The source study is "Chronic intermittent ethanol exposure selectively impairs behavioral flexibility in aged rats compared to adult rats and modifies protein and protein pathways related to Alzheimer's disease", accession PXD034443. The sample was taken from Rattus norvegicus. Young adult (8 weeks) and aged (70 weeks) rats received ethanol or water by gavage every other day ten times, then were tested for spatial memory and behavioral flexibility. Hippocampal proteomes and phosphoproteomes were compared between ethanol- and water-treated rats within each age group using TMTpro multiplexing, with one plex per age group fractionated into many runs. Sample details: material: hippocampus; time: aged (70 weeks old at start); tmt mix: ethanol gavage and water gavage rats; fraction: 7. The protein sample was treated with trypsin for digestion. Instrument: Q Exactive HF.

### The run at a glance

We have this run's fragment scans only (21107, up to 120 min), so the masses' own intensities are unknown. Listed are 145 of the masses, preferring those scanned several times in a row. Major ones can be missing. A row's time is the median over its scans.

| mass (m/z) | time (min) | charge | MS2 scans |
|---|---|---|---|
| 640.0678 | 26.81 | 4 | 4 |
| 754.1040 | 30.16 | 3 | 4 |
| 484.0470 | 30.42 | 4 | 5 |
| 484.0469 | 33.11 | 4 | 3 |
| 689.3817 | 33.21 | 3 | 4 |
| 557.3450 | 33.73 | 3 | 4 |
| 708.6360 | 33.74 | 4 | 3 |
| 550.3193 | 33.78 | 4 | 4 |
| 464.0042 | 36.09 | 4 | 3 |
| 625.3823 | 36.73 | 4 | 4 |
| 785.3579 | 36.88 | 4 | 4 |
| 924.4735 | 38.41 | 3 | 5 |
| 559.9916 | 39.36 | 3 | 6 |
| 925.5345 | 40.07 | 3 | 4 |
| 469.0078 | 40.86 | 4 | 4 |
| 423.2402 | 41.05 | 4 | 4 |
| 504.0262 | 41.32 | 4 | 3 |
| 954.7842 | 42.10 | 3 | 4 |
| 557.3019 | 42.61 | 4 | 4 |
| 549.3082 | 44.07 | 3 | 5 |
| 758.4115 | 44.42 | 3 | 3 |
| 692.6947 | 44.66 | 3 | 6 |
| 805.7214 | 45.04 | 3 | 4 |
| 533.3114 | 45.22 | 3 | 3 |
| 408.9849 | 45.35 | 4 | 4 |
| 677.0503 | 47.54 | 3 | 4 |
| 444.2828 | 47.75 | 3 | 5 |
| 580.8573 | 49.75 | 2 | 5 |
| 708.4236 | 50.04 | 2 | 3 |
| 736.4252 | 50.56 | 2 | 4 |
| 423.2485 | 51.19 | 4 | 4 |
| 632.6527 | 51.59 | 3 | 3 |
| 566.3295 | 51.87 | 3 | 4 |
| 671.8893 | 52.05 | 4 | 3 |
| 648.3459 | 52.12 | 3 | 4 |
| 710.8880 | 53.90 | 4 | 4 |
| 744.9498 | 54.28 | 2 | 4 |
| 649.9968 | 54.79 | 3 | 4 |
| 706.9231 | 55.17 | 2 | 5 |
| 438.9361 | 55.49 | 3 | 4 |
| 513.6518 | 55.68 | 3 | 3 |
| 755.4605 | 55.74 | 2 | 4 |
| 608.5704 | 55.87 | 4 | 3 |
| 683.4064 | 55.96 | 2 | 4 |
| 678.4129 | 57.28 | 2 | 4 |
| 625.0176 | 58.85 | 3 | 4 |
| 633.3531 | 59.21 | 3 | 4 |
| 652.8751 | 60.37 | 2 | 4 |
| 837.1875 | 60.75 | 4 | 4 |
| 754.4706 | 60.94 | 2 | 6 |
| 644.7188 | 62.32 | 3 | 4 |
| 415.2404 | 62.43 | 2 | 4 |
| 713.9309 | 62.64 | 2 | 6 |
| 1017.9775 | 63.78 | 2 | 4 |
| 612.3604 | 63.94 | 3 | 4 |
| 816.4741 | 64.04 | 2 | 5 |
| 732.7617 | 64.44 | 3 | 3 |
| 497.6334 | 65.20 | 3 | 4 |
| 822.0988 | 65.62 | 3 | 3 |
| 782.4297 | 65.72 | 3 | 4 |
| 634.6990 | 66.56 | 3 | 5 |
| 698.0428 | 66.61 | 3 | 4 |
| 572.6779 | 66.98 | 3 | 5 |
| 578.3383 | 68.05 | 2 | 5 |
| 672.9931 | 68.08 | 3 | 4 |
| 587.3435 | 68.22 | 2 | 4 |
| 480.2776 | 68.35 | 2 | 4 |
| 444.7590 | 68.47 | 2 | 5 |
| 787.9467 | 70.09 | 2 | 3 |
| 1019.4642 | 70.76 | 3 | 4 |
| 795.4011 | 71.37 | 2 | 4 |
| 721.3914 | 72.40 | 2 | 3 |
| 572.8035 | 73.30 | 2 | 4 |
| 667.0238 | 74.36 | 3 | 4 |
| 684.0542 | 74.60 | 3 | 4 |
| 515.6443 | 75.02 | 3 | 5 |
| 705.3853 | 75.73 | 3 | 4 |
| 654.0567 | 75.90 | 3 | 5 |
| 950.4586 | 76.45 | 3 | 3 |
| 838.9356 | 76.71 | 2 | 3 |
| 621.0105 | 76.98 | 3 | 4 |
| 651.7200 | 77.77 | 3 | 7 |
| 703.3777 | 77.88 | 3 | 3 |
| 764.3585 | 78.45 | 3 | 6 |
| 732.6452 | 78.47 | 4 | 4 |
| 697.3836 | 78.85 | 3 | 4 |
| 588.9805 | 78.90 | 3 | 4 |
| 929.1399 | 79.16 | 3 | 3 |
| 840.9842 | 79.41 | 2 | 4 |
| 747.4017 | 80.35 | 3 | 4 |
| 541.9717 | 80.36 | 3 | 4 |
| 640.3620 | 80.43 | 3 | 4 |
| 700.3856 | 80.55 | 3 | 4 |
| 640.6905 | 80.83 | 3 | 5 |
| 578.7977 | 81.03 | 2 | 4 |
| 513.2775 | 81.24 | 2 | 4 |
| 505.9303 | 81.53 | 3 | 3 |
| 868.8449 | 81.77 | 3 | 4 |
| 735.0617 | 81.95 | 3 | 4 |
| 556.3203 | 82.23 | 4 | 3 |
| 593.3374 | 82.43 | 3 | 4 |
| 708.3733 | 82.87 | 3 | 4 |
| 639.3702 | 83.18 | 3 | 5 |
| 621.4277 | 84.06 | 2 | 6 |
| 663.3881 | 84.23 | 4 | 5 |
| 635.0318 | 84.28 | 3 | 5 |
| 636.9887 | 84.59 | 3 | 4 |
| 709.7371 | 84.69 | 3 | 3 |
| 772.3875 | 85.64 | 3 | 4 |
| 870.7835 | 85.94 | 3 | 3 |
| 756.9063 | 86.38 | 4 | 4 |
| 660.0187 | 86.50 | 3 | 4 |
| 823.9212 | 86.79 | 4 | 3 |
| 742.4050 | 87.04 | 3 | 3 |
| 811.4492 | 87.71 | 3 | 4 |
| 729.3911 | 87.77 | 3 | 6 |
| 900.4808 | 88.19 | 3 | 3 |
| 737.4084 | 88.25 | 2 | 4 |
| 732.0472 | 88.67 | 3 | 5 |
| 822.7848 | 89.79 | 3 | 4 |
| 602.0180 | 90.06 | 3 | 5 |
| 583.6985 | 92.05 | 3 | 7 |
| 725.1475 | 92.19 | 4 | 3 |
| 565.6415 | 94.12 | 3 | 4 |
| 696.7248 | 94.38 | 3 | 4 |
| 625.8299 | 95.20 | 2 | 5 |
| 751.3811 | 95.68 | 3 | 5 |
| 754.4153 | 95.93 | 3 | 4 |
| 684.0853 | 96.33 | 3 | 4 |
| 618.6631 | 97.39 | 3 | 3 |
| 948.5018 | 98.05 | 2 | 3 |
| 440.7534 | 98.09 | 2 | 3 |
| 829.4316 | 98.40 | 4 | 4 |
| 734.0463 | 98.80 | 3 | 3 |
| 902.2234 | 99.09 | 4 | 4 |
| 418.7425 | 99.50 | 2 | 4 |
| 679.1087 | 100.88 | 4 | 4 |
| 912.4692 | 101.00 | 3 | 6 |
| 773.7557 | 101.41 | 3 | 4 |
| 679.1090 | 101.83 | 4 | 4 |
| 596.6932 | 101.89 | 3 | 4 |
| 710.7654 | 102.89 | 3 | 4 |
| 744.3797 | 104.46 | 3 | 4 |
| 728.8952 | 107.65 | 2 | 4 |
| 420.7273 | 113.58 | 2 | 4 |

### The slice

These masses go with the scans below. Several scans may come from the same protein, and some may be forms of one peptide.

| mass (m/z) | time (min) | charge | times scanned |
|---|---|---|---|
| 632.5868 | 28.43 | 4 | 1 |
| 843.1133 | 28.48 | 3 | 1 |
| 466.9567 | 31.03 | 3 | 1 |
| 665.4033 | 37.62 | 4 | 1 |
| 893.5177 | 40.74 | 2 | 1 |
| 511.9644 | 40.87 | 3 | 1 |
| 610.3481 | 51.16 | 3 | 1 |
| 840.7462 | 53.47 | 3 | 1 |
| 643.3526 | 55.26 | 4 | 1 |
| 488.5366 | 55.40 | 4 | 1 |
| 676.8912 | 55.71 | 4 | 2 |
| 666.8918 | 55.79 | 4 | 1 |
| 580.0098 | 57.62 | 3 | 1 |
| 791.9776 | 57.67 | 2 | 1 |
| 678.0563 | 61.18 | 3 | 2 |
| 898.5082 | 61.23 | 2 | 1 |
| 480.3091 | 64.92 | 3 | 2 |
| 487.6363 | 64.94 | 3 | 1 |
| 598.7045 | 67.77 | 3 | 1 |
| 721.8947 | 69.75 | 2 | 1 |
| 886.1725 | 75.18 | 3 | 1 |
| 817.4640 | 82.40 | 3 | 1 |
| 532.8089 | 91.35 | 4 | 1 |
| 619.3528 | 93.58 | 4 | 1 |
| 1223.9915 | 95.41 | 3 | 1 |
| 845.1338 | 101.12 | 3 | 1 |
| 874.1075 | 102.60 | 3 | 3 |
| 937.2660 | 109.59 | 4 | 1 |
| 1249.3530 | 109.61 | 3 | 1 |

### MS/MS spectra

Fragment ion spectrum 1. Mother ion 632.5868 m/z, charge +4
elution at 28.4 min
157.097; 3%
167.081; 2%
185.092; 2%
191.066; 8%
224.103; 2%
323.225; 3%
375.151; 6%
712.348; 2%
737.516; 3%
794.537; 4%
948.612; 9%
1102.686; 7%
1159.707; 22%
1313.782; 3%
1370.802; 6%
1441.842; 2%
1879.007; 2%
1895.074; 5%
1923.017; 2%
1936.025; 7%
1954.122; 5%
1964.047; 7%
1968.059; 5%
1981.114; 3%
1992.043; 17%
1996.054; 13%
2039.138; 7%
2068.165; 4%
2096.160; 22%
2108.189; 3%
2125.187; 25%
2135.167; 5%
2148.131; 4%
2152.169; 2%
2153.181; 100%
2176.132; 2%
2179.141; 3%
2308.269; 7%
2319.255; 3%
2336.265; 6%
First choice: (tmtpro)-K(tmtpro)GPGPGGPGGAGGAR(me)GGAGGGPSGD - likely, 75%
Annotated peaks: y2 (191.066) | y4 (375.151) | b1 (737.516) | b2 (794.537) | b4 (948.612) | b6 (1102.686) | b7 (1159.707) | b9 (1313.782) | b10 (1370.802) | b11 (1441.842) | b19 (2039.138) | b20 (2096.160) | b21 (2153.181) | b21-H2O (2135.167) | b23-H2O (2319.255) | a20 (2068.165) | a21 (2125.187) | int PS-CO (157.097) | int PS-H2O (167.081) | int PS (185.092)

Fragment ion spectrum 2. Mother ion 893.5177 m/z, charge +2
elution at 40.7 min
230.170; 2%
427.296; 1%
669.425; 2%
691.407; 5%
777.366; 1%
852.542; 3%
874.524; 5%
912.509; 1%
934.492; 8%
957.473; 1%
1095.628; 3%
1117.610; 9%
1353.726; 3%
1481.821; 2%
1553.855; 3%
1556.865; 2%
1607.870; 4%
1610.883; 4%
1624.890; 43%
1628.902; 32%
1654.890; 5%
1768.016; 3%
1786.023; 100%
First choice: (tmtpro)-K(tmtpro)DGADFAK(tmtpro) + a sodium ion in place of a proton (+21.982 Da) (site open) - unlikely, 35%
Annotated peaks: y3 (669.425) | y6 (912.509) | b2 (874.524) | b5 (1117.610) | parent (1786.023)

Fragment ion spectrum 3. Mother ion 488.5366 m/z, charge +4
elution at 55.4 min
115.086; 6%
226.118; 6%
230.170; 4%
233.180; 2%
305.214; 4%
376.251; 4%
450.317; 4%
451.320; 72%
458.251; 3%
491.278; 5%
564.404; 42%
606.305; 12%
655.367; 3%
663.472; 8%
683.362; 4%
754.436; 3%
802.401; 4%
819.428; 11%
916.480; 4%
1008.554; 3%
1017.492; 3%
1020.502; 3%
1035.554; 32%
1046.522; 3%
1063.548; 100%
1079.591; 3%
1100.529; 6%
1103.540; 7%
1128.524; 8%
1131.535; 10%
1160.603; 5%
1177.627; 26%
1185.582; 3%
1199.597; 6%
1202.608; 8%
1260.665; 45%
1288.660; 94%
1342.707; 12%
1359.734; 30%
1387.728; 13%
First choice: (tmtpro)-ADDGRPFPQVIK(tmtpro) - confident, 99%
Annotated peaks: y1 (451.320) | y2 (564.404) | y3 (663.472) | b1 (376.251) | b2 (491.278) | b3 (606.305) | b5 (819.428) | b6 (916.480) | b7 (1063.548) | b8 (1160.603) | b9 (1288.660) | b10 (1387.728) | b5-NH3 (802.401) | b7-NH3 (1046.522) | a7 (1035.554) | a9 (1260.665) | a10 (1359.734) | int PQ (226.118) | int GRPF (458.251) | cleaved tag (305.214)

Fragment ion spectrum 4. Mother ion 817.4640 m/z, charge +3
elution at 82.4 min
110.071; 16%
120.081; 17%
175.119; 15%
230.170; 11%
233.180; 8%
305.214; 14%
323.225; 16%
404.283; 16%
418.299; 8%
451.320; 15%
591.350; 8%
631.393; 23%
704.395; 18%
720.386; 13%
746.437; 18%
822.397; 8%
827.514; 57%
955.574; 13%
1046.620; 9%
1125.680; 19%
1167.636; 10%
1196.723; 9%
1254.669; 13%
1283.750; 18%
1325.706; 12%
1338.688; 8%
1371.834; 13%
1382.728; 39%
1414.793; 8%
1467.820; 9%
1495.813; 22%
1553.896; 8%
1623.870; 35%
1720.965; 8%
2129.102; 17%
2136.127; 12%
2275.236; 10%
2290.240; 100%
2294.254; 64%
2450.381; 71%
First choice: unassigned

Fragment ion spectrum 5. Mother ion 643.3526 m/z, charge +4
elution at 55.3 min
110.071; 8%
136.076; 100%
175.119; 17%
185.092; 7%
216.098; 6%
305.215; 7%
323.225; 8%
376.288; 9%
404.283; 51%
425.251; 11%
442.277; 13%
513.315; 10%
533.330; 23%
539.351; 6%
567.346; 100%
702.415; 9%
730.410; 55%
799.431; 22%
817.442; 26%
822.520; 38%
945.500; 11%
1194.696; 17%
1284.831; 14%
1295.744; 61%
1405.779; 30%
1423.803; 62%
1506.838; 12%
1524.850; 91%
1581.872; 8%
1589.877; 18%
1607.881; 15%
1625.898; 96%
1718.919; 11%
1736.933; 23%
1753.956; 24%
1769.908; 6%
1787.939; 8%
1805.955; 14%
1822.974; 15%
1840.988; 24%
First choice: (tmtpro)-VYYSQTTQTESRPLVAPGIR - confident, 99%
Annotated peaks: y1 (175.119) | y4 (442.277) | y5 (513.315) | y8 (822.520) | y10++ (533.330) | y11 (1194.696) | y12 (1295.744) | y13 (1423.803) | y14 (1524.850) | y15 (1625.898) | y16 (1753.956) | y17 (1840.988) | b1 (404.283) | b2 (567.346) | b3 (730.410) | b4 (817.442) | b5 (945.500) | y4-NH3 (425.251) | y13-H2O (1405.779) | y14-H2O (1506.838) | y15-H2O (1607.881) | y16-NH3 (1736.933) | y17-H2O (1822.974) | b4-H2O (799.431) | a1 (376.288) | a2 (539.351) | a3 (702.415) | int SQ (216.098) | imm(Y) (136.076) | cleaved tag (305.215)

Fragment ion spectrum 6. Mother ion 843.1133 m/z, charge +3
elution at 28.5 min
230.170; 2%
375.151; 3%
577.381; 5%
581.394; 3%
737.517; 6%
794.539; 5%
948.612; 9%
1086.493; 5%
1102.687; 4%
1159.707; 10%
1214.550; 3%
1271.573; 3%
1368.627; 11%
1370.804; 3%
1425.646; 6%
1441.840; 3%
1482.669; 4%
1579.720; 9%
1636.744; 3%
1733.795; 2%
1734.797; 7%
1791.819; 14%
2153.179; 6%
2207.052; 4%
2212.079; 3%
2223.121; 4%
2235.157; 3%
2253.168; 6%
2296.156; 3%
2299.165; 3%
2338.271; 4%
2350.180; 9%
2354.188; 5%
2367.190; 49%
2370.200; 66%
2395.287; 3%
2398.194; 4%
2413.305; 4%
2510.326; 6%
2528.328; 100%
First choice: (tmtpro)-K(tmtpro)GPGPGGPGGAGGAR(me)GGAGGGPSGD - likely, 75%
Annotated peaks: y4 (375.151) | y14 (1086.493) | y16 (1214.550) | y17 (1271.573) | y18 (1368.627) | y19 (1425.646) | y20 (1482.669) | y21 (1579.720) | y22 (1636.744) | y23 (1733.795) | b1 (737.517) | b2 (794.539) | b4 (948.612) | b6 (1102.687) | b7 (1159.707) | b10 (1370.804) | b11 (1441.840) | b21 (2153.179)

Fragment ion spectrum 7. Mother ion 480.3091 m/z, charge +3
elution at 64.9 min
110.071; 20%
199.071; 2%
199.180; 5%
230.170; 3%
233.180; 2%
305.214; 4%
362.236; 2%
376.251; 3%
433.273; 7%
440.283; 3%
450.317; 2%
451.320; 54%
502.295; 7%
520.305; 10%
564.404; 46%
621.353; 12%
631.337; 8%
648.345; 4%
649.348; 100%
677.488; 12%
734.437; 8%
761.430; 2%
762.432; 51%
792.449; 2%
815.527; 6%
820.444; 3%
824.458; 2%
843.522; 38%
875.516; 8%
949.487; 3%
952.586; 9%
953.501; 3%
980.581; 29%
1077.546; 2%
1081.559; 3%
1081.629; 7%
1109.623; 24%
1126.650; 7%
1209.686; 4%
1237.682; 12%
First choice: (tmtpro)-GASEIILK(tmtpro) - possible, 55% / (tmtpro)-GASEILLK(tmtpro) - possible, 40%
The sequence fits with Ile and with Leu.
Annotated peaks under the best match: y1 (451.320) | y2 (564.404) | y3 (677.488) | b1 (362.236) | b2 (433.273) | b3 (520.305) | b4 (649.348) | b5 (762.432) | b6 (875.516) | b3-H2O (502.295) | b4-H2O (631.337) | a4 (621.353) | a5 (734.437) | cleaved tag (305.214)

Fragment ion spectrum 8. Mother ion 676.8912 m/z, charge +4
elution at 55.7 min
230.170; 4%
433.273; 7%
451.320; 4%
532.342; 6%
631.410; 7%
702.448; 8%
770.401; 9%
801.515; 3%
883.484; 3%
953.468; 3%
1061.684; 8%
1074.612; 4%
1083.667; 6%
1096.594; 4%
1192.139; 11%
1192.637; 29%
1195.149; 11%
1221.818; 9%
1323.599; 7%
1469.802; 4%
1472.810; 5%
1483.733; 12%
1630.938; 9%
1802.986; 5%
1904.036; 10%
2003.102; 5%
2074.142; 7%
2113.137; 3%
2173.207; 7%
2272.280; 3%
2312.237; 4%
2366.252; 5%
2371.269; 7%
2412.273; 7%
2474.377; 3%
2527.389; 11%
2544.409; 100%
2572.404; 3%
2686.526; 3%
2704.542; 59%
First choice: (tmtpro)-QVVAVTGDGTNDGPALK(tmtpro)K(tmtpro) with a sodium ion in place of a proton (+21.982 Da); the site is not settled - probable, 90%
Annotated peaks: y1 (451.320) | y6 (1221.818) | y10 (1630.938) | y12 (1802.986) | y13 (1904.036) | y14 (2003.102) | y15 (2074.142) | y16 (2173.207) | y17 (2272.280) | b1 (433.273) | b2 (532.342) | b3 (631.410) | b4 (702.448) | b5 (801.515) | b8 (1074.612) | b12 (1483.733) | parent (2704.542)

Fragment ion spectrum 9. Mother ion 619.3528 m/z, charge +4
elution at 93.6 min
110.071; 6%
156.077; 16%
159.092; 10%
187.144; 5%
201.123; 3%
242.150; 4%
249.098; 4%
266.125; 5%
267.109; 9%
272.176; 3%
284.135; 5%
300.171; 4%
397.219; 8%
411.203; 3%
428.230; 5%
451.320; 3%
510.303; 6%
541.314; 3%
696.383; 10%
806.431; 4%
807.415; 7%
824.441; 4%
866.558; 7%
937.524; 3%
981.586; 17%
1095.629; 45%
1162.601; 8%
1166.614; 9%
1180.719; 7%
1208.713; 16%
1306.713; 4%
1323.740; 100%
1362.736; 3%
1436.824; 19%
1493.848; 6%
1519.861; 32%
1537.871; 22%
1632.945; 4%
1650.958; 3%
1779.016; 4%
First choice: (tmtpro)-EK(tmtpro)DNIDITLQWLIQH - confident, 99%
Annotated peaks: y1 (156.077) | y2 (284.135) | y3 (397.219) | y4 (510.303) | y5 (696.383) | y6 (824.441) | y7 (937.524) | b2 (866.558) | b3 (981.586) | b4 (1095.629) | b5 (1208.713) | b6 (1323.740) | b7 (1436.824) | b8 (1537.871) | b9 (1650.958) | b10 (1779.016) | y2-H2O (266.125) | y2-NH3 (267.109) | y6-NH3 (807.415) | y11-NH3 (1362.736) | b6-NH3 (1306.713) | b8-H2O (1519.861) | b9-H2O (1632.945) | a5 (1180.719) | int LQ (242.150) | int WL-CO (272.176) | int WL (300.171) | int LQW (428.230) | int LQWL (541.314) | imm(H) (110.071) | imm(W) (159.092)

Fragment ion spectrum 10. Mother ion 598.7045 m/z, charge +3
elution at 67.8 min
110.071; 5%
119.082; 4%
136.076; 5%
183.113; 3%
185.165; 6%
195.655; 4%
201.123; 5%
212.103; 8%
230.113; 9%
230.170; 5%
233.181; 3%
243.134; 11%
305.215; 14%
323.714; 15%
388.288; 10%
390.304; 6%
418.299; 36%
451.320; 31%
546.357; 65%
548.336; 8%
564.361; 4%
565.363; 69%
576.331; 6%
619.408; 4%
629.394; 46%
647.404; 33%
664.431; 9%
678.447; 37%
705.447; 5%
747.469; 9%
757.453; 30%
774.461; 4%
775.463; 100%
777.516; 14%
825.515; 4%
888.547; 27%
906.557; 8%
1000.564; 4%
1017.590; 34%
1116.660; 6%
First choice: (tmtpro)-IQTQIEVINK(tmtpro) - confident, 99%
Annotated peaks: y1 (451.320) | y2 (565.363) | y3 (678.447) | y4 (777.516) | y5 (906.557) | b1 (418.299) | b2 (546.357) | b3 (647.404) | b4 (775.463) | b5 (888.547) | b6 (1017.590) | b7 (1116.660) | y2-NH3 (548.336) | b3-H2O (629.394) | b4-H2O (757.453) | b6-NH3 (1000.564) | a1 (390.304) | a3 (619.408) | a4 (747.469) | int QT-H2O (212.103) | int QT (230.113) | int IE (243.134) | cleaved tag (305.215)

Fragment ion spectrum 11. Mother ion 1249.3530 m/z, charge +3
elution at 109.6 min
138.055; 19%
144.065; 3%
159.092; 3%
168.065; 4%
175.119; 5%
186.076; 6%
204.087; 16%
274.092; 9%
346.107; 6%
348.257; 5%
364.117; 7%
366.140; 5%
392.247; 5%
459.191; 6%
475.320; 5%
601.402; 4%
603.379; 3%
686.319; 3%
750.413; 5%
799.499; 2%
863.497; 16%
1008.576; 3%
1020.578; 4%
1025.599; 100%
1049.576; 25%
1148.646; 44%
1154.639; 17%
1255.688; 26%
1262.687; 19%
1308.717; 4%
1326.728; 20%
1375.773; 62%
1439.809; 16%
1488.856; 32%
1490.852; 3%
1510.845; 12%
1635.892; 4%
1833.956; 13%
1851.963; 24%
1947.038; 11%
First choice: (tmtpro)-AVQM(ox)LWVNLIM(ox)DTLASLALATEPPTESLLLR - confident, 99%
Annotated peaks: y1 (175.119) | y5 (601.402) | y9 (1025.599) | y10 (1154.639) | y11 (1255.688) | y12 (1326.728) | y13 (1439.809) | y14 (1510.845) | b2 (475.320) | b3 (603.379) | b4 (750.413) | b5 (863.497) | b6 (1049.576) | b7 (1148.646) | b8 (1262.687) | b9 (1375.773) | b10 (1488.856) | b11 (1635.892) | b13 (1851.963) | y9-NH3 (1008.576) | y12-H2O (1308.717) | b5-CH4SO (799.499) | b13-H2O (1833.956) | b14-H2O (1947.038) | a1 (348.257) | int M(ox)DT-H2O (346.107) | int M(ox)DT (364.117) | imm(W) (159.092)

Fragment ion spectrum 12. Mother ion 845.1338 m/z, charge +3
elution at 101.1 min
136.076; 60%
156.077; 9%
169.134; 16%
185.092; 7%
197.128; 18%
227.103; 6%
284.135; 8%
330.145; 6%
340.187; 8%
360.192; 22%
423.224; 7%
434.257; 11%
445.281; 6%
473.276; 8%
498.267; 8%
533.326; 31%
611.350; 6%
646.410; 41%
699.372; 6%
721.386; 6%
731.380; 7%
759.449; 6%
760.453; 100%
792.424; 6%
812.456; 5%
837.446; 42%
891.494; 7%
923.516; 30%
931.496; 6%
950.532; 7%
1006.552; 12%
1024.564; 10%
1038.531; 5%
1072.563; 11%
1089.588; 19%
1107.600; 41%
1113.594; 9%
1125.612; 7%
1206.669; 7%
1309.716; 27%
First choice: (tmtpro)-EVLNYTTVPVYLPEITIGAH - confident, 99%
Annotated peaks: y1 (156.077) | y3 (284.135) | y5 (498.267) | y6 (611.350) | y8 (837.446) | y9 (950.532) | y10 (1113.594) | y12 (1309.716) | b1 (434.257) | b2 (533.326) | b3 (646.410) | b4 (760.453) | b5 (923.516) | b6 (1024.564) | b7 (1125.612) | b6-H2O (1006.552) | b7-H2O (1107.600) | b8-H2O (1206.669) | int VP-CO (169.134) | int VP (197.128) | int PE (227.103) | int LPE (340.187) | int PVY (360.192) | int PVYL (473.276) | int PVYLPE (699.372) | imm(Y) (136.076)

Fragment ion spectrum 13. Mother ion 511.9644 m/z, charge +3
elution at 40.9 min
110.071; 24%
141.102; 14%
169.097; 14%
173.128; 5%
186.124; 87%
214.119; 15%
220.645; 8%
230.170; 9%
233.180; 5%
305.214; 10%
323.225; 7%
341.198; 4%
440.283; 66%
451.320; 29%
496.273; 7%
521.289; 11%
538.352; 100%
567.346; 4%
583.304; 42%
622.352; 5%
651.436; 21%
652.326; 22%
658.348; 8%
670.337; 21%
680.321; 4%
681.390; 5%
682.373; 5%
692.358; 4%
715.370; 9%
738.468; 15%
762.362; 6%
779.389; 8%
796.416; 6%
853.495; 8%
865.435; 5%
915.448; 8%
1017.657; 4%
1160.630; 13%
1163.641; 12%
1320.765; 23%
First choice: (tmtpro)-NVYDSISK(tmtpro) - confident, 99%
Annotated peaks: y1 (451.320) | y2 (538.352) | y3 (651.436) | y4 (738.468) | y5 (853.495) | b3 (681.390) | b4 (796.416) | b4-NH3 (779.389) | b5-H2O (865.435) | cleaved tag (305.214)

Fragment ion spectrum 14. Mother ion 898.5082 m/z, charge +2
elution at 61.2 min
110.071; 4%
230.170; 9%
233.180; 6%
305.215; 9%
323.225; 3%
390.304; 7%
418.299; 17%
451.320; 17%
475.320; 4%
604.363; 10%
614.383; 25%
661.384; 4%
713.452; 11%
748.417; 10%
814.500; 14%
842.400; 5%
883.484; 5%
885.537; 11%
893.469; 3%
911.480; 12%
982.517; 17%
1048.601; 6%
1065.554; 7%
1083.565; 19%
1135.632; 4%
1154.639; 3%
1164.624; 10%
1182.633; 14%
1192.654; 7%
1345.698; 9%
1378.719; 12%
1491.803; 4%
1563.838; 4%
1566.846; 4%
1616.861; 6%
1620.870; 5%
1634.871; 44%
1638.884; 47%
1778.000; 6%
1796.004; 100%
First choice: (tmtpro)-LGEGSYATVYK(tmtpro) - confident, 99%
Annotated peaks: y1 (451.320) | y2 (614.383) | y3 (713.452) | y4 (814.500) | y5 (885.537) | y6 (1048.601) | y7 (1135.632) | y8 (1192.654) | y10 (1378.719) | b1 (418.299) | b2 (475.320) | b3 (604.363) | b4 (661.384) | b5 (748.417) | b6 (911.480) | b7 (982.517) | b8 (1083.565) | b9 (1182.633) | b10 (1345.698) | b6-H2O (893.469) | b8-H2O (1065.554) | b9-H2O (1164.624) | a1 (390.304) | a6 (883.484) | a9 (1154.639) | parent (1796.004) | cleaved tag (305.215)

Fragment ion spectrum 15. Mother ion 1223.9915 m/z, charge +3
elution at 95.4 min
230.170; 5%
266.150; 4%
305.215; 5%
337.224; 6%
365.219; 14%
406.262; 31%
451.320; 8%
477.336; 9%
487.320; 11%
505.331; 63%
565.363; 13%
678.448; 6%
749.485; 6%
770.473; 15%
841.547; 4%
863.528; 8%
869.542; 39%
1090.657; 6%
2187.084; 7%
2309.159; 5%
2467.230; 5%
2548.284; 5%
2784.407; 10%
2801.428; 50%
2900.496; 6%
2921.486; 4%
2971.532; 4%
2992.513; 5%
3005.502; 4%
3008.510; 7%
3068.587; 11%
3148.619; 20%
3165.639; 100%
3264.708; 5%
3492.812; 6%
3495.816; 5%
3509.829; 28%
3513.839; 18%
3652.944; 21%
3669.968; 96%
First choice: (tmtpro)-TVPPAVPGVTFLSGGQSEEEASINLNAINK(tmtpro) + a sodium ion in place of a proton (+21.982 Da) (site open) - probable, 90%
Annotated peaks: y1 (451.320) | y2 (565.363) | y3 (678.448) | y4 (749.485) | y5 (863.528) | y7 (1090.657) | y18 (2187.084) | y21 (2548.284) | y24 (2801.428) | y25 (2900.496) | y26 (2971.532) | y27 (3068.587) | y28 (3165.639) | y29 (3264.708) | b1 (406.262) | b2 (505.331) | b5 (770.473) | b6 (869.542) | b20 (2309.159) | b22 (2467.230) | b26 (2921.486) | b27 (2992.513) | y24-NH3 (2784.407) | y28-NH3 (3148.619) | b2-H2O (487.320) | a2 (477.336) | a6 (841.547) | parent (3669.968) | int PPA (266.150) | int VPPA (365.219) | cleaved tag (305.215)

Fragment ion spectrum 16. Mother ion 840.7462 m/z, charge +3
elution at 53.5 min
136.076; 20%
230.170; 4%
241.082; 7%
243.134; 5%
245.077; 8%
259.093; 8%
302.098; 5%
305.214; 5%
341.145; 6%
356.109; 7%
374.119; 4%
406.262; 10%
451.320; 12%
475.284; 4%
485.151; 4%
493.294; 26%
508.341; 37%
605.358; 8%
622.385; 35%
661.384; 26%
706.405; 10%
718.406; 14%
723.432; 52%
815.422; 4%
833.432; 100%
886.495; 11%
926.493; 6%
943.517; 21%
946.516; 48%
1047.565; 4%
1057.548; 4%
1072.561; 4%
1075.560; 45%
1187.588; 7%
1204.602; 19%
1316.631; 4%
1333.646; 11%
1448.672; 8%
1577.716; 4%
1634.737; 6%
First choice: (tmtpro)-TSPAGDLEEEDEGYTNGK(tmtpro) - confident, 99%
Annotated peaks: y1 (451.320) | y2 (508.341) | y3 (622.385) | y4 (723.432) | y5 (886.495) | y6 (943.517) | y7 (1072.561) | y8 (1187.588) | y9 (1316.631) | b1 (406.262) | b2 (493.294) | b4 (661.384) | b5 (718.406) | b6 (833.432) | b7 (946.516) | b8 (1075.560) | b9 (1204.602) | b10 (1333.646) | b11 (1448.672) | b12 (1577.716) | b13 (1634.737) | y3-NH3 (605.358) | y4-NH3 (706.405) | y6-NH3 (926.493) | b2-H2O (475.284) | b6-H2O (815.422) | b8-H2O (1057.548) | a8 (1047.565) | int EE-H2O (241.082) | int LE (243.134) | int ED (245.077) | int EE (259.093) | int DEG (302.098) | int PAGD (341.145) | int EED-H2O (356.109) | int EED (374.119) | imm(Y) (136.076) | cleaved tag (305.214)

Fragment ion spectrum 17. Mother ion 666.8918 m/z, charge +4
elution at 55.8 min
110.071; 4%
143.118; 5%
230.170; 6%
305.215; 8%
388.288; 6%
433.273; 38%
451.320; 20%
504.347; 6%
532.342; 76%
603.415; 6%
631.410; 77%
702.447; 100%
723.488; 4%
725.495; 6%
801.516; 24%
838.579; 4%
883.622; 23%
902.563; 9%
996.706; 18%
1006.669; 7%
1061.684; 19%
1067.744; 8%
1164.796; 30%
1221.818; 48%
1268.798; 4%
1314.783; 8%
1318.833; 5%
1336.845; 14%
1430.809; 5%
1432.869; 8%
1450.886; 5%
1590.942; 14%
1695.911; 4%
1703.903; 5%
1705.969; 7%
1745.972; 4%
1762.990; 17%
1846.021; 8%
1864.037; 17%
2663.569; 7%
First choice: (tmtpro)-QVVAVTGDGT(-h2o)NDGPALK(tmtpro)K(tmtpro) - possible, 45% / (tmtpro)-QVVAVTGD(-h2o)GTNDGPALK(tmtpro)K(tmtpro) - unlikely, 30% / (tmtpro)-QVVAVTGDGTND(-h2o)GPALK(tmtpro)K(tmtpro) - unlikely, 10%
The site of the modification is ambiguous.
Annotated peaks under the best match: y1 (451.320) | y2 (883.622) | y3 (996.706) | y4 (1067.744) | y5 (1164.796) | y6 (1221.818) | y7 (1336.845) | y8 (1450.886) | y10 (1590.942) | y11 (1705.969) | y12 (1762.990) | y13 (1864.037) | b1 (433.273) | b2 (532.342) | b3 (631.410) | b4 (702.447) | b5 (801.516) | b6 (902.563) | y7-H2O (1318.833) | y8-H2O (1432.869) | y12-NH3 (1745.972) | y13-H2O (1846.021) | a2 (504.347) | a3 (603.415) | cleaved tag (305.215)

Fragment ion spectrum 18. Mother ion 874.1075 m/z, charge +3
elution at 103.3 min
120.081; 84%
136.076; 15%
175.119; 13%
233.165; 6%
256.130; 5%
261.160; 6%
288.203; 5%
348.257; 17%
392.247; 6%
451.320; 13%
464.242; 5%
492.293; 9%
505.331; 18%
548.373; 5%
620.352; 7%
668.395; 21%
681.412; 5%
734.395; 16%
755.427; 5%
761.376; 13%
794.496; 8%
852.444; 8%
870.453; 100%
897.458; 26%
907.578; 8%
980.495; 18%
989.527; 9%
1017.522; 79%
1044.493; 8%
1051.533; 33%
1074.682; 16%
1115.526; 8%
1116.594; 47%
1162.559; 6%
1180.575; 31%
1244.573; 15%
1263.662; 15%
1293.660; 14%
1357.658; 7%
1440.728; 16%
First choice: (tmtpro)-SIYSDFVFLEAM(ox)YNQGFIR - confident, 99%
Annotated peaks: y1 (175.119) | y2 (288.203) | y4 (492.293) | y5 (620.352) | y6 (734.395) | y7 (897.458) | y8 (1044.493) | y9 (1115.526) | y10 (1244.573) | y11 (1357.658) | b1 (392.247) | b2 (505.331) | b3 (668.395) | b4 (755.427) | b5 (870.453) | b6 (1017.522) | b7 (1116.594) | b8 (1263.662) | y8-CH4SO (980.495) | y9-CH4SO (1051.533) | y10-CH4SO (1180.575) | y11-CH4SO (1293.660) | y12-CH4SO (1440.728) | b5-H2O (852.444) | a6 (989.527) | int FL-CO (233.165) | int FL (261.160) | imm(F) (120.081) | imm(Y) (136.076)

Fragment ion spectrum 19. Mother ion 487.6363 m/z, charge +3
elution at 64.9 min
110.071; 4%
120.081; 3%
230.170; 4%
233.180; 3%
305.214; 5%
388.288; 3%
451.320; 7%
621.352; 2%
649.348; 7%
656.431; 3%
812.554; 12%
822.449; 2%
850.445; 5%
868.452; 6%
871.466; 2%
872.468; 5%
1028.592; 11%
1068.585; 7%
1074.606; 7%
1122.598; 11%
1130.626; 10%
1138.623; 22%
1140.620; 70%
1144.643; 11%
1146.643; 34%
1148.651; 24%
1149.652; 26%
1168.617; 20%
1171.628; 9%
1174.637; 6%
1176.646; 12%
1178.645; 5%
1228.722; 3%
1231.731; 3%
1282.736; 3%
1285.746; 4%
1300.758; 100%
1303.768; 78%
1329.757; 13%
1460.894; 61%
First choice: no confident match

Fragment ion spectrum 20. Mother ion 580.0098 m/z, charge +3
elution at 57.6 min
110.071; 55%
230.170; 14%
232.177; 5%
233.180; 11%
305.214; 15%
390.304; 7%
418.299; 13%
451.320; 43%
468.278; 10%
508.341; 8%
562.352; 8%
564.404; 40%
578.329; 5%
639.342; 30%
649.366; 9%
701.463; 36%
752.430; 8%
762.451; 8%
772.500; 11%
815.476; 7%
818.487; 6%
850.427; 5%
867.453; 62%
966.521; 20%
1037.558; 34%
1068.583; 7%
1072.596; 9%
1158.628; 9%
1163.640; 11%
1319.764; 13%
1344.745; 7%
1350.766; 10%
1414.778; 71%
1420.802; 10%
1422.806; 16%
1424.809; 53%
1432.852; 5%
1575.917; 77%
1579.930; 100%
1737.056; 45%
First choice: (tmtpro)-YGNIDVAHLK(tmtpro) - confident, 99%
Annotated peaks: y1 (451.320) | y2 (564.404) | y3 (701.463) | y4 (772.500) | b1 (468.278) | b3 (639.342) | b4 (752.430) | b5 (867.453) | b6 (966.521) | b7 (1037.558) | b5-NH3 (850.427) | imm(H) (110.071) | cleaved tag (305.214)

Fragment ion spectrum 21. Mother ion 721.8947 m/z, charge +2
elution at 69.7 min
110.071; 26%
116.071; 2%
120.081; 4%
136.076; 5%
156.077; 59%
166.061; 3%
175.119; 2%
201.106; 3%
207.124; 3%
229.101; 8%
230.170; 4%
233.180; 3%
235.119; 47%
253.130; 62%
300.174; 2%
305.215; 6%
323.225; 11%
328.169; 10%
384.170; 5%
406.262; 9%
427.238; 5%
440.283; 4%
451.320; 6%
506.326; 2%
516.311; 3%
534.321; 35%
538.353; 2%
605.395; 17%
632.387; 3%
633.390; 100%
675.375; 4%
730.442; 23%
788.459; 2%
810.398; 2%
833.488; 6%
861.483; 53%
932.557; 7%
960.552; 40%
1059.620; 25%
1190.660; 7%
First choice: (tmtpro)-TQVPMVVMPH - confident, 99%
Annotated peaks: y1 (156.077) | y2 (253.130) | y3 (384.170) | y7 (810.398) | b1 (406.262) | b2 (534.321) | b3 (633.390) | b4 (730.442) | b5 (861.483) | b6 (960.552) | b7 (1059.620) | b8 (1190.660) | y2-H2O (235.119) | b2-H2O (516.311) | a2 (506.326) | a3 (605.395) | a5 (833.488) | a6 (932.557) | int PM-CO (201.106) | int PM (229.101) | int VPM (328.169) | int VPMV (427.238) | imm(H) (110.071) | cleaved tag (305.215)

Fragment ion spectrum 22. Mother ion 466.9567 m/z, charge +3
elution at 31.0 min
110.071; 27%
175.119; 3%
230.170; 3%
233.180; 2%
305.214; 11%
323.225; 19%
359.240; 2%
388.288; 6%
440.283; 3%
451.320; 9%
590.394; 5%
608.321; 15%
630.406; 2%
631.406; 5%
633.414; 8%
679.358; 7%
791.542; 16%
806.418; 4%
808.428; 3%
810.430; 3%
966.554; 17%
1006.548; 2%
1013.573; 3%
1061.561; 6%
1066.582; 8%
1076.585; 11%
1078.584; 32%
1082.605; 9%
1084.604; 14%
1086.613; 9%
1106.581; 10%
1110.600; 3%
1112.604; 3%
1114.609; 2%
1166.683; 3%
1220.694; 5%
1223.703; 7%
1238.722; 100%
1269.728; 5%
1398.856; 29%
First choice: (tmtpro)-STDALRK(tmtpro) - probable, 90%
Annotated peaks: y1 (451.320) | y4 (791.542) | b3 (608.321) | b4 (679.358) | y2-NH3 (590.394) | parent (1398.856) | cleaved tag (305.214)

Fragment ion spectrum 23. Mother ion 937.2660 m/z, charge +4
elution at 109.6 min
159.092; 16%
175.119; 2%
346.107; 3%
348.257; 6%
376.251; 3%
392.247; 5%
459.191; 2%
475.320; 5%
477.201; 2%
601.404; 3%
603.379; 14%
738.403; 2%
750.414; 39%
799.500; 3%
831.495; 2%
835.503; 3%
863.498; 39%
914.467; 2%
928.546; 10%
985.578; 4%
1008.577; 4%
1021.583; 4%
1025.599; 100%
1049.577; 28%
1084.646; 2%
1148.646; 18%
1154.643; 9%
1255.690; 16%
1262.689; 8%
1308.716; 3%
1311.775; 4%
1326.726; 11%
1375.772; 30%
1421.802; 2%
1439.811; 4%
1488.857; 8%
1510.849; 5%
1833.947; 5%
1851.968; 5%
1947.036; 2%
Same neutral mass as scan 11, in a different charge state and at about the same time. The peaks in common include that scan's y1, y5, y9, y10, y11, y12, y13 and y14.
First choice: (tmtpro)-AVQM(ox)LWVNLIM(ox)DTLASLALATEPPTESLLLR - confident, 99%
Annotated peaks: y1 (175.119) | y5 (601.404) | y7 (831.495) | y8 (928.546) | y9 (1025.599) | y10 (1154.643) | y11 (1255.690) | y12 (1326.726) | y13 (1439.811) | y14 (1510.849) | b1 (376.251) | b2 (475.320) | b3 (603.379) | b4 (750.414) | b5 (863.498) | b6 (1049.577) | b7 (1148.646) | b8 (1262.689) | b9 (1375.772) | b10 (1488.857) | b13 (1851.968) | y9-NH3 (1008.577) | y12-H2O (1308.716) | y13-H2O (1421.802) | b5-CH4SO (799.500) | b6-CH4SO (985.578) | b7-CH4SO (1084.646) | b9-CH4SO (1311.775) | b13-H2O (1833.947) | b14-H2O (1947.036) | a1 (348.257) | a5 (835.503) | a6 (1021.583) | int IM(ox)DT (477.201) | imm(W) (159.092)

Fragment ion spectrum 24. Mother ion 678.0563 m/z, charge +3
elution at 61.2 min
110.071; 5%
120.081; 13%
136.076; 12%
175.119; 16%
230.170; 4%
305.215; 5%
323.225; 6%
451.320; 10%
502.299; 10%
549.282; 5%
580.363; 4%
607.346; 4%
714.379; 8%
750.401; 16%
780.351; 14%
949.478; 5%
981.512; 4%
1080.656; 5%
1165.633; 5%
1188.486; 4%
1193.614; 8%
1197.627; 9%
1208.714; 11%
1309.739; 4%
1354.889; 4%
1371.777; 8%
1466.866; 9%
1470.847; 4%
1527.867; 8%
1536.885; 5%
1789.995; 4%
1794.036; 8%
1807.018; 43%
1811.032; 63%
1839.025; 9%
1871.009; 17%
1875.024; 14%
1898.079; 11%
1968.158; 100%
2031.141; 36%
First choice: (tmtpro)-TAM(ox)LLALQRPDVVER - possible, 60%
Annotated peaks: y1 (175.119) | y4 (502.299) | y6 (714.379) | y8-NH3 (981.512) | y10-NH3 (1165.633) | b11-CH4SO (1466.866) | b14-CH4SO (1794.036) | cleaved tag (305.215)

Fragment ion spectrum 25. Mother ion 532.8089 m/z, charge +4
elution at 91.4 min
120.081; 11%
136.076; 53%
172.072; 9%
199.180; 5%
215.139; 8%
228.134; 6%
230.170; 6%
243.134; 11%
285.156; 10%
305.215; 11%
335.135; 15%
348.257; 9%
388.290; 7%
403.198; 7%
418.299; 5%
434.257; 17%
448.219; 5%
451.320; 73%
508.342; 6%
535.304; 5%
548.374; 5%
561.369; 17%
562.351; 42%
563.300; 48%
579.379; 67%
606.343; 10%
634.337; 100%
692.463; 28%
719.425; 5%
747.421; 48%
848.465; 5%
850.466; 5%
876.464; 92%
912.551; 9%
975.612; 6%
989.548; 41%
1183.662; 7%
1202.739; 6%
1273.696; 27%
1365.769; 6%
First choice: (tmtpro)-EEALELINGYIQK(tmtpro) - confident, 99%
Annotated peaks: y1 (451.320) | y2 (579.379) | y3 (692.463) | y5 (912.551) | b1 (434.257) | b2 (563.300) | b3 (634.337) | b4 (747.421) | b5 (876.464) | b6 (989.548) | b9 (1273.696) | y2-H2O (561.369) | y2-NH3 (562.351) | a2 (535.304) | a3 (606.343) | a4 (719.425) | a5 (848.465) | int NG (172.072) | int LE-CO (215.139) | int IN (228.134) | int LE (243.134) | int ING (285.156) | int NGY (335.135) | int INGY (448.219) | imm(Y) (136.076) | cleaved tag (305.215)

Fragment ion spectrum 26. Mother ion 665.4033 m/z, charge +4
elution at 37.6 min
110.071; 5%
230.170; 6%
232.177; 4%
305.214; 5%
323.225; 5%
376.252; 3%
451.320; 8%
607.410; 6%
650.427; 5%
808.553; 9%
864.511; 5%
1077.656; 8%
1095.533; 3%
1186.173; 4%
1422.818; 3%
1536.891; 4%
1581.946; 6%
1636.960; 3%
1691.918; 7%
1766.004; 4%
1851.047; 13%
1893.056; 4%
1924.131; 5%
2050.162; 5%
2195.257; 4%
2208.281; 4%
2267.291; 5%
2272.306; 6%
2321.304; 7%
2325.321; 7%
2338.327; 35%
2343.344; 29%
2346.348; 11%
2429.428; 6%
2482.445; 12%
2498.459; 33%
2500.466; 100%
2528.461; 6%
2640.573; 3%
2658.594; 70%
First choice: (tmtpro)-AK(tmtpro)PGDEGK(tmtpro)VEQGVK(tmtpro) - probable, 90%
Annotated peaks: y1 (451.320) | y3 (607.410) | y5 (864.511) | y9 (1581.946) | y12 (1851.047) | b1 (376.252) | b2 (808.553) | b5 (1077.656) | b10 (1924.131) | b13 (2208.281) | parent (2658.594) | cleaved tag (305.214)

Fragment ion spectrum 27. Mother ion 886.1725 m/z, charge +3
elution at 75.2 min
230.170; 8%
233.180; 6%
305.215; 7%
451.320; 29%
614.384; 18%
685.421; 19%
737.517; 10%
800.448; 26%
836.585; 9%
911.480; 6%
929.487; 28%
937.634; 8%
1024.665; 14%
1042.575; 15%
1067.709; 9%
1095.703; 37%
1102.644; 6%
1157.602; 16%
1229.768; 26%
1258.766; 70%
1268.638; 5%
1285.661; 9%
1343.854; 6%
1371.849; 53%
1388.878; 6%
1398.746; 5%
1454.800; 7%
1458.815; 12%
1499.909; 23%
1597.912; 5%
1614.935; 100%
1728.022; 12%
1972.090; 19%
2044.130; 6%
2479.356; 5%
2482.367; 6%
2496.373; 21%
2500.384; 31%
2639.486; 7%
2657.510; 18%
First choice: (tmtpro)-K(tmtpro)VTSAYLQDIEDAYK(tmtpro) - confident, 99%
Annotated peaks: y1 (451.320) | y2 (614.384) | y3 (685.421) | y4 (800.448) | y5 (929.487) | y6 (1042.575) | y7 (1157.602) | y8 (1285.661) | y9 (1398.746) | b1 (737.517) | b2 (836.585) | b3 (937.634) | b4 (1024.665) | b5 (1095.703) | b6 (1258.766) | b7 (1371.849) | b8 (1499.909) | b9 (1614.935) | b10 (1728.022) | b12 (1972.090) | y5-H2O (911.480) | y8-NH3 (1268.638) | b9-NH3 (1597.912) | a5 (1067.709) | a7 (1343.854) | cleaved tag (305.215)

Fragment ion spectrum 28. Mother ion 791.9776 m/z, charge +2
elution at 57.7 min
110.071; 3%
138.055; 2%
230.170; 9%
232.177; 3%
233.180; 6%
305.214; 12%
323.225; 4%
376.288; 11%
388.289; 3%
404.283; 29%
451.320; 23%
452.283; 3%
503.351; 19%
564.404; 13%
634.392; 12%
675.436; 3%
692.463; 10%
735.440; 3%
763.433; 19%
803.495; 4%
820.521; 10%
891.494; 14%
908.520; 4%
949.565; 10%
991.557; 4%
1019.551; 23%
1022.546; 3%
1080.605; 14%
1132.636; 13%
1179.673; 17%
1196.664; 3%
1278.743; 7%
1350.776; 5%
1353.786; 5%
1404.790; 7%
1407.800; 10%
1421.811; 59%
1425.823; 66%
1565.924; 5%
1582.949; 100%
First choice: (tmtpro)-VVMEQQLK(tmtpro) - confident, 99%
Annotated peaks: y1 (451.320) | y2 (564.404) | y3 (692.463) | y4 (820.521) | y5 (949.565) | y6 (1080.605) | y7 (1179.673) | b1 (404.283) | b2 (503.351) | b3 (634.392) | b4 (763.433) | b5 (891.494) | b6 (1019.551) | b7 (1132.636) | y3-NH3 (675.436) | y4-NH3 (803.495) | a1 (376.288) | a4 (735.440) | a6 (991.557) | parent (1582.949) | cleaved tag (305.214)

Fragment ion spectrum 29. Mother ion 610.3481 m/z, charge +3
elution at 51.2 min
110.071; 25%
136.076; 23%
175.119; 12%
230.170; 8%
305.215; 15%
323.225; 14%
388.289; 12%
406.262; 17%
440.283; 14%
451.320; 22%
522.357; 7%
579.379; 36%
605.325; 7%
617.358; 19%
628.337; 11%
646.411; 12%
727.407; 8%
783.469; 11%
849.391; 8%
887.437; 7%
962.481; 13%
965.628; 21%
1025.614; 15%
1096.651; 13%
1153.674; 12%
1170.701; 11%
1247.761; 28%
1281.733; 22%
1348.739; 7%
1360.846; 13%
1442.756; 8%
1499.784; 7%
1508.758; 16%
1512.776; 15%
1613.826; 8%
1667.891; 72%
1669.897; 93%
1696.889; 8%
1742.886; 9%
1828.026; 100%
First choice: (tmtpro)-K(tmtpro)MAGEMVEGLR - possible, 60% / (tmtpro)-C(cam)AVVDVPFGGAK(tmtpro) at M+1 - unlikely, 10%
More than one sequence is compatible with the scan.
Annotated peaks under the best match: y1 (175.119) | cleaved tag (305.215)

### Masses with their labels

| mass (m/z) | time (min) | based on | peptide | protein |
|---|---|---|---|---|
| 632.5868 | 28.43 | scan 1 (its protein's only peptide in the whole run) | (tmtpro)-K(tmtpro)GPGPGGPGGAGGAR(me)GGAGGGPSGD (uncertain) | Nrgn, if the peptide is right (rests on one peptide) |
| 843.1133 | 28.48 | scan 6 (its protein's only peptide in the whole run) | (tmtpro)-K(tmtpro)GPGPGGPGGAGGAR(me)GGAGGGPSGD (uncertain) | Nrgn, if the peptide is right (rests on one peptide) |
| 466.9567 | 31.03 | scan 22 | (tmtpro)-STDALRK(tmtpro) | Atp2b1 |
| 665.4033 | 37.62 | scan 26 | (tmtpro)-AK(tmtpro)PGDEGK(tmtpro)VEQGVK(tmtpro) | Plekhg5 |
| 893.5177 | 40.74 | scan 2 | (tmtpro)-K(tmtpro)DGADFAK(tmtpro) + a sodium ion in place of a proton (+21.982 Da) (site open) (only a guess) | Aldoa (or a close relative), if the peptide is right |
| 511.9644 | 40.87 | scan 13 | (tmtpro)-NVYDSISK(tmtpro) | Atp2b1 (or a close relative) |
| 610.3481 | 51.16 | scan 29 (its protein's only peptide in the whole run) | (tmtpro)-K(tmtpro)MAGEMVEGLR (uncertain) | Cx3cl1, if the peptide is right (rests on one peptide) |
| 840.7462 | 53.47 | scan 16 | (tmtpro)-TSPAGDLEEEDEGYTNGK(tmtpro) | Plekhg5 |
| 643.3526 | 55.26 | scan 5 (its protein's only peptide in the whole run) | (tmtpro)-VYYSQTTQTESRPLVAPGIR | Kcnj10 (rests on one peptide) |
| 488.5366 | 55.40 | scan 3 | (tmtpro)-ADDGRPFPQVIK(tmtpro) | Aldoa |
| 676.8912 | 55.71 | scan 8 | (tmtpro)-QVVAVTGDGTNDGPALK(tmtpro)K(tmtpro) and a sodium ion in place of a proton (+21.982 Da), position not fixed by the fragments | Atp2b1 (or a close relative) |
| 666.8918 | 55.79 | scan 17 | (tmtpro)-QVVAVTGDGT(-h2o)NDGPALK(tmtpro)K(tmtpro) (site uncertain) | Atp2b1 (or a close relative) |
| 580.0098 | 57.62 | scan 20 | (tmtpro)-YGNIDVAHLK(tmtpro) | Gldc |
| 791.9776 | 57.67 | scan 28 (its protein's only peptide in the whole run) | (tmtpro)-VVMEQQLK(tmtpro) | Inpp5f (rests on one peptide) |
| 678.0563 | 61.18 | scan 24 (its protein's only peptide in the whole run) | (tmtpro)-TAM(ox)LLALQRPDVVER (uncertain) | Abhd11, if the peptide is right (rests on one peptide) |
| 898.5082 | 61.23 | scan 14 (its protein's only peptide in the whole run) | (tmtpro)-LGEGSYATVYK(tmtpro) | Cdk14 (rests on one peptide) |
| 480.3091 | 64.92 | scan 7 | (tmtpro)-GASEIILK(tmtpro) (I or L uncertain) | Atp2b1 (or a close relative) |
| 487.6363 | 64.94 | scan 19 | no label | - |
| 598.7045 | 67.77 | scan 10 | (tmtpro)-IQTQIEVINK(tmtpro) | a variant or close relative of Atp2b1 |
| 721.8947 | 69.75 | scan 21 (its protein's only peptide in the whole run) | (tmtpro)-TQVPMVVMPH | Apeh (rests on one peptide) |
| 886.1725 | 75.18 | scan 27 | (tmtpro)-K(tmtpro)VTSAYLQDIEDAYK(tmtpro) | Ndufa10 |
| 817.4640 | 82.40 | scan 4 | no label | - |
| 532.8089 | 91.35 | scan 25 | (tmtpro)-EEALELINGYIQK(tmtpro) | Pin1 |
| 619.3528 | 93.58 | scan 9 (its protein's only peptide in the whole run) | (tmtpro)-EK(tmtpro)DNIDITLQWLIQH | Arl8b (rests on one peptide) |
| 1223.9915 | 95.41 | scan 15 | (tmtpro)-TVPPAVPGVTFLSGGQSEEEASINLNAINK(tmtpro), carrying a sodium ion in place of a proton (+21.982 Da) at an undetermined site | Aldoa |
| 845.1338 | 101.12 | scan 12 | (tmtpro)-EVLNYTTVPVYLPEITIGAH | Ndufa10 |
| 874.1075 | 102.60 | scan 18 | (tmtpro)-SIYSDFVFLEAM(ox)YNQGFIR | Ndufa10 |
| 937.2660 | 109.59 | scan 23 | (tmtpro)-AVQM(ox)LWVNLIM(ox)DTLASLALATEPPTESLLLR | Atp2b1 |
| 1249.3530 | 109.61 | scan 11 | (tmtpro)-AVQM(ox)LWVNLIM(ox)DTLASLALATEPPTESLLLR | Atp2b1 |

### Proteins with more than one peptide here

- Scans 3 and 15: 2 peptides of Fructose-bisphosphate aldolase A (Aldoa, P05065). These scans cover residues 88-99 and 260-289 of its 364 residues. Scan 2 may belong here too.
- Scans 7, 8, 10, 11, 13, 17, 22 and 23: 6 peptides of Plasma membrane calcium-transporting ATPase 1 (Atp2b1, P11505) or of its close relatives.
- Scans 12, 18 and 27: 3 peptides of NADH dehydrogenase [ubiquinone] 1 alpha subcomplex subunit 10, mitochondrial (Ndufa10, Q561S0). These scans cover residues 162-180, 228-242 and 303-322 of its 355 residues.
- Scans 16 and 26: 2 peptides of Pleckstrin homology domain-containing family G member 5 (Plekhg5, Q6RFZ7). These scans cover residues 68-85 and 183-196 of its 1039 residues.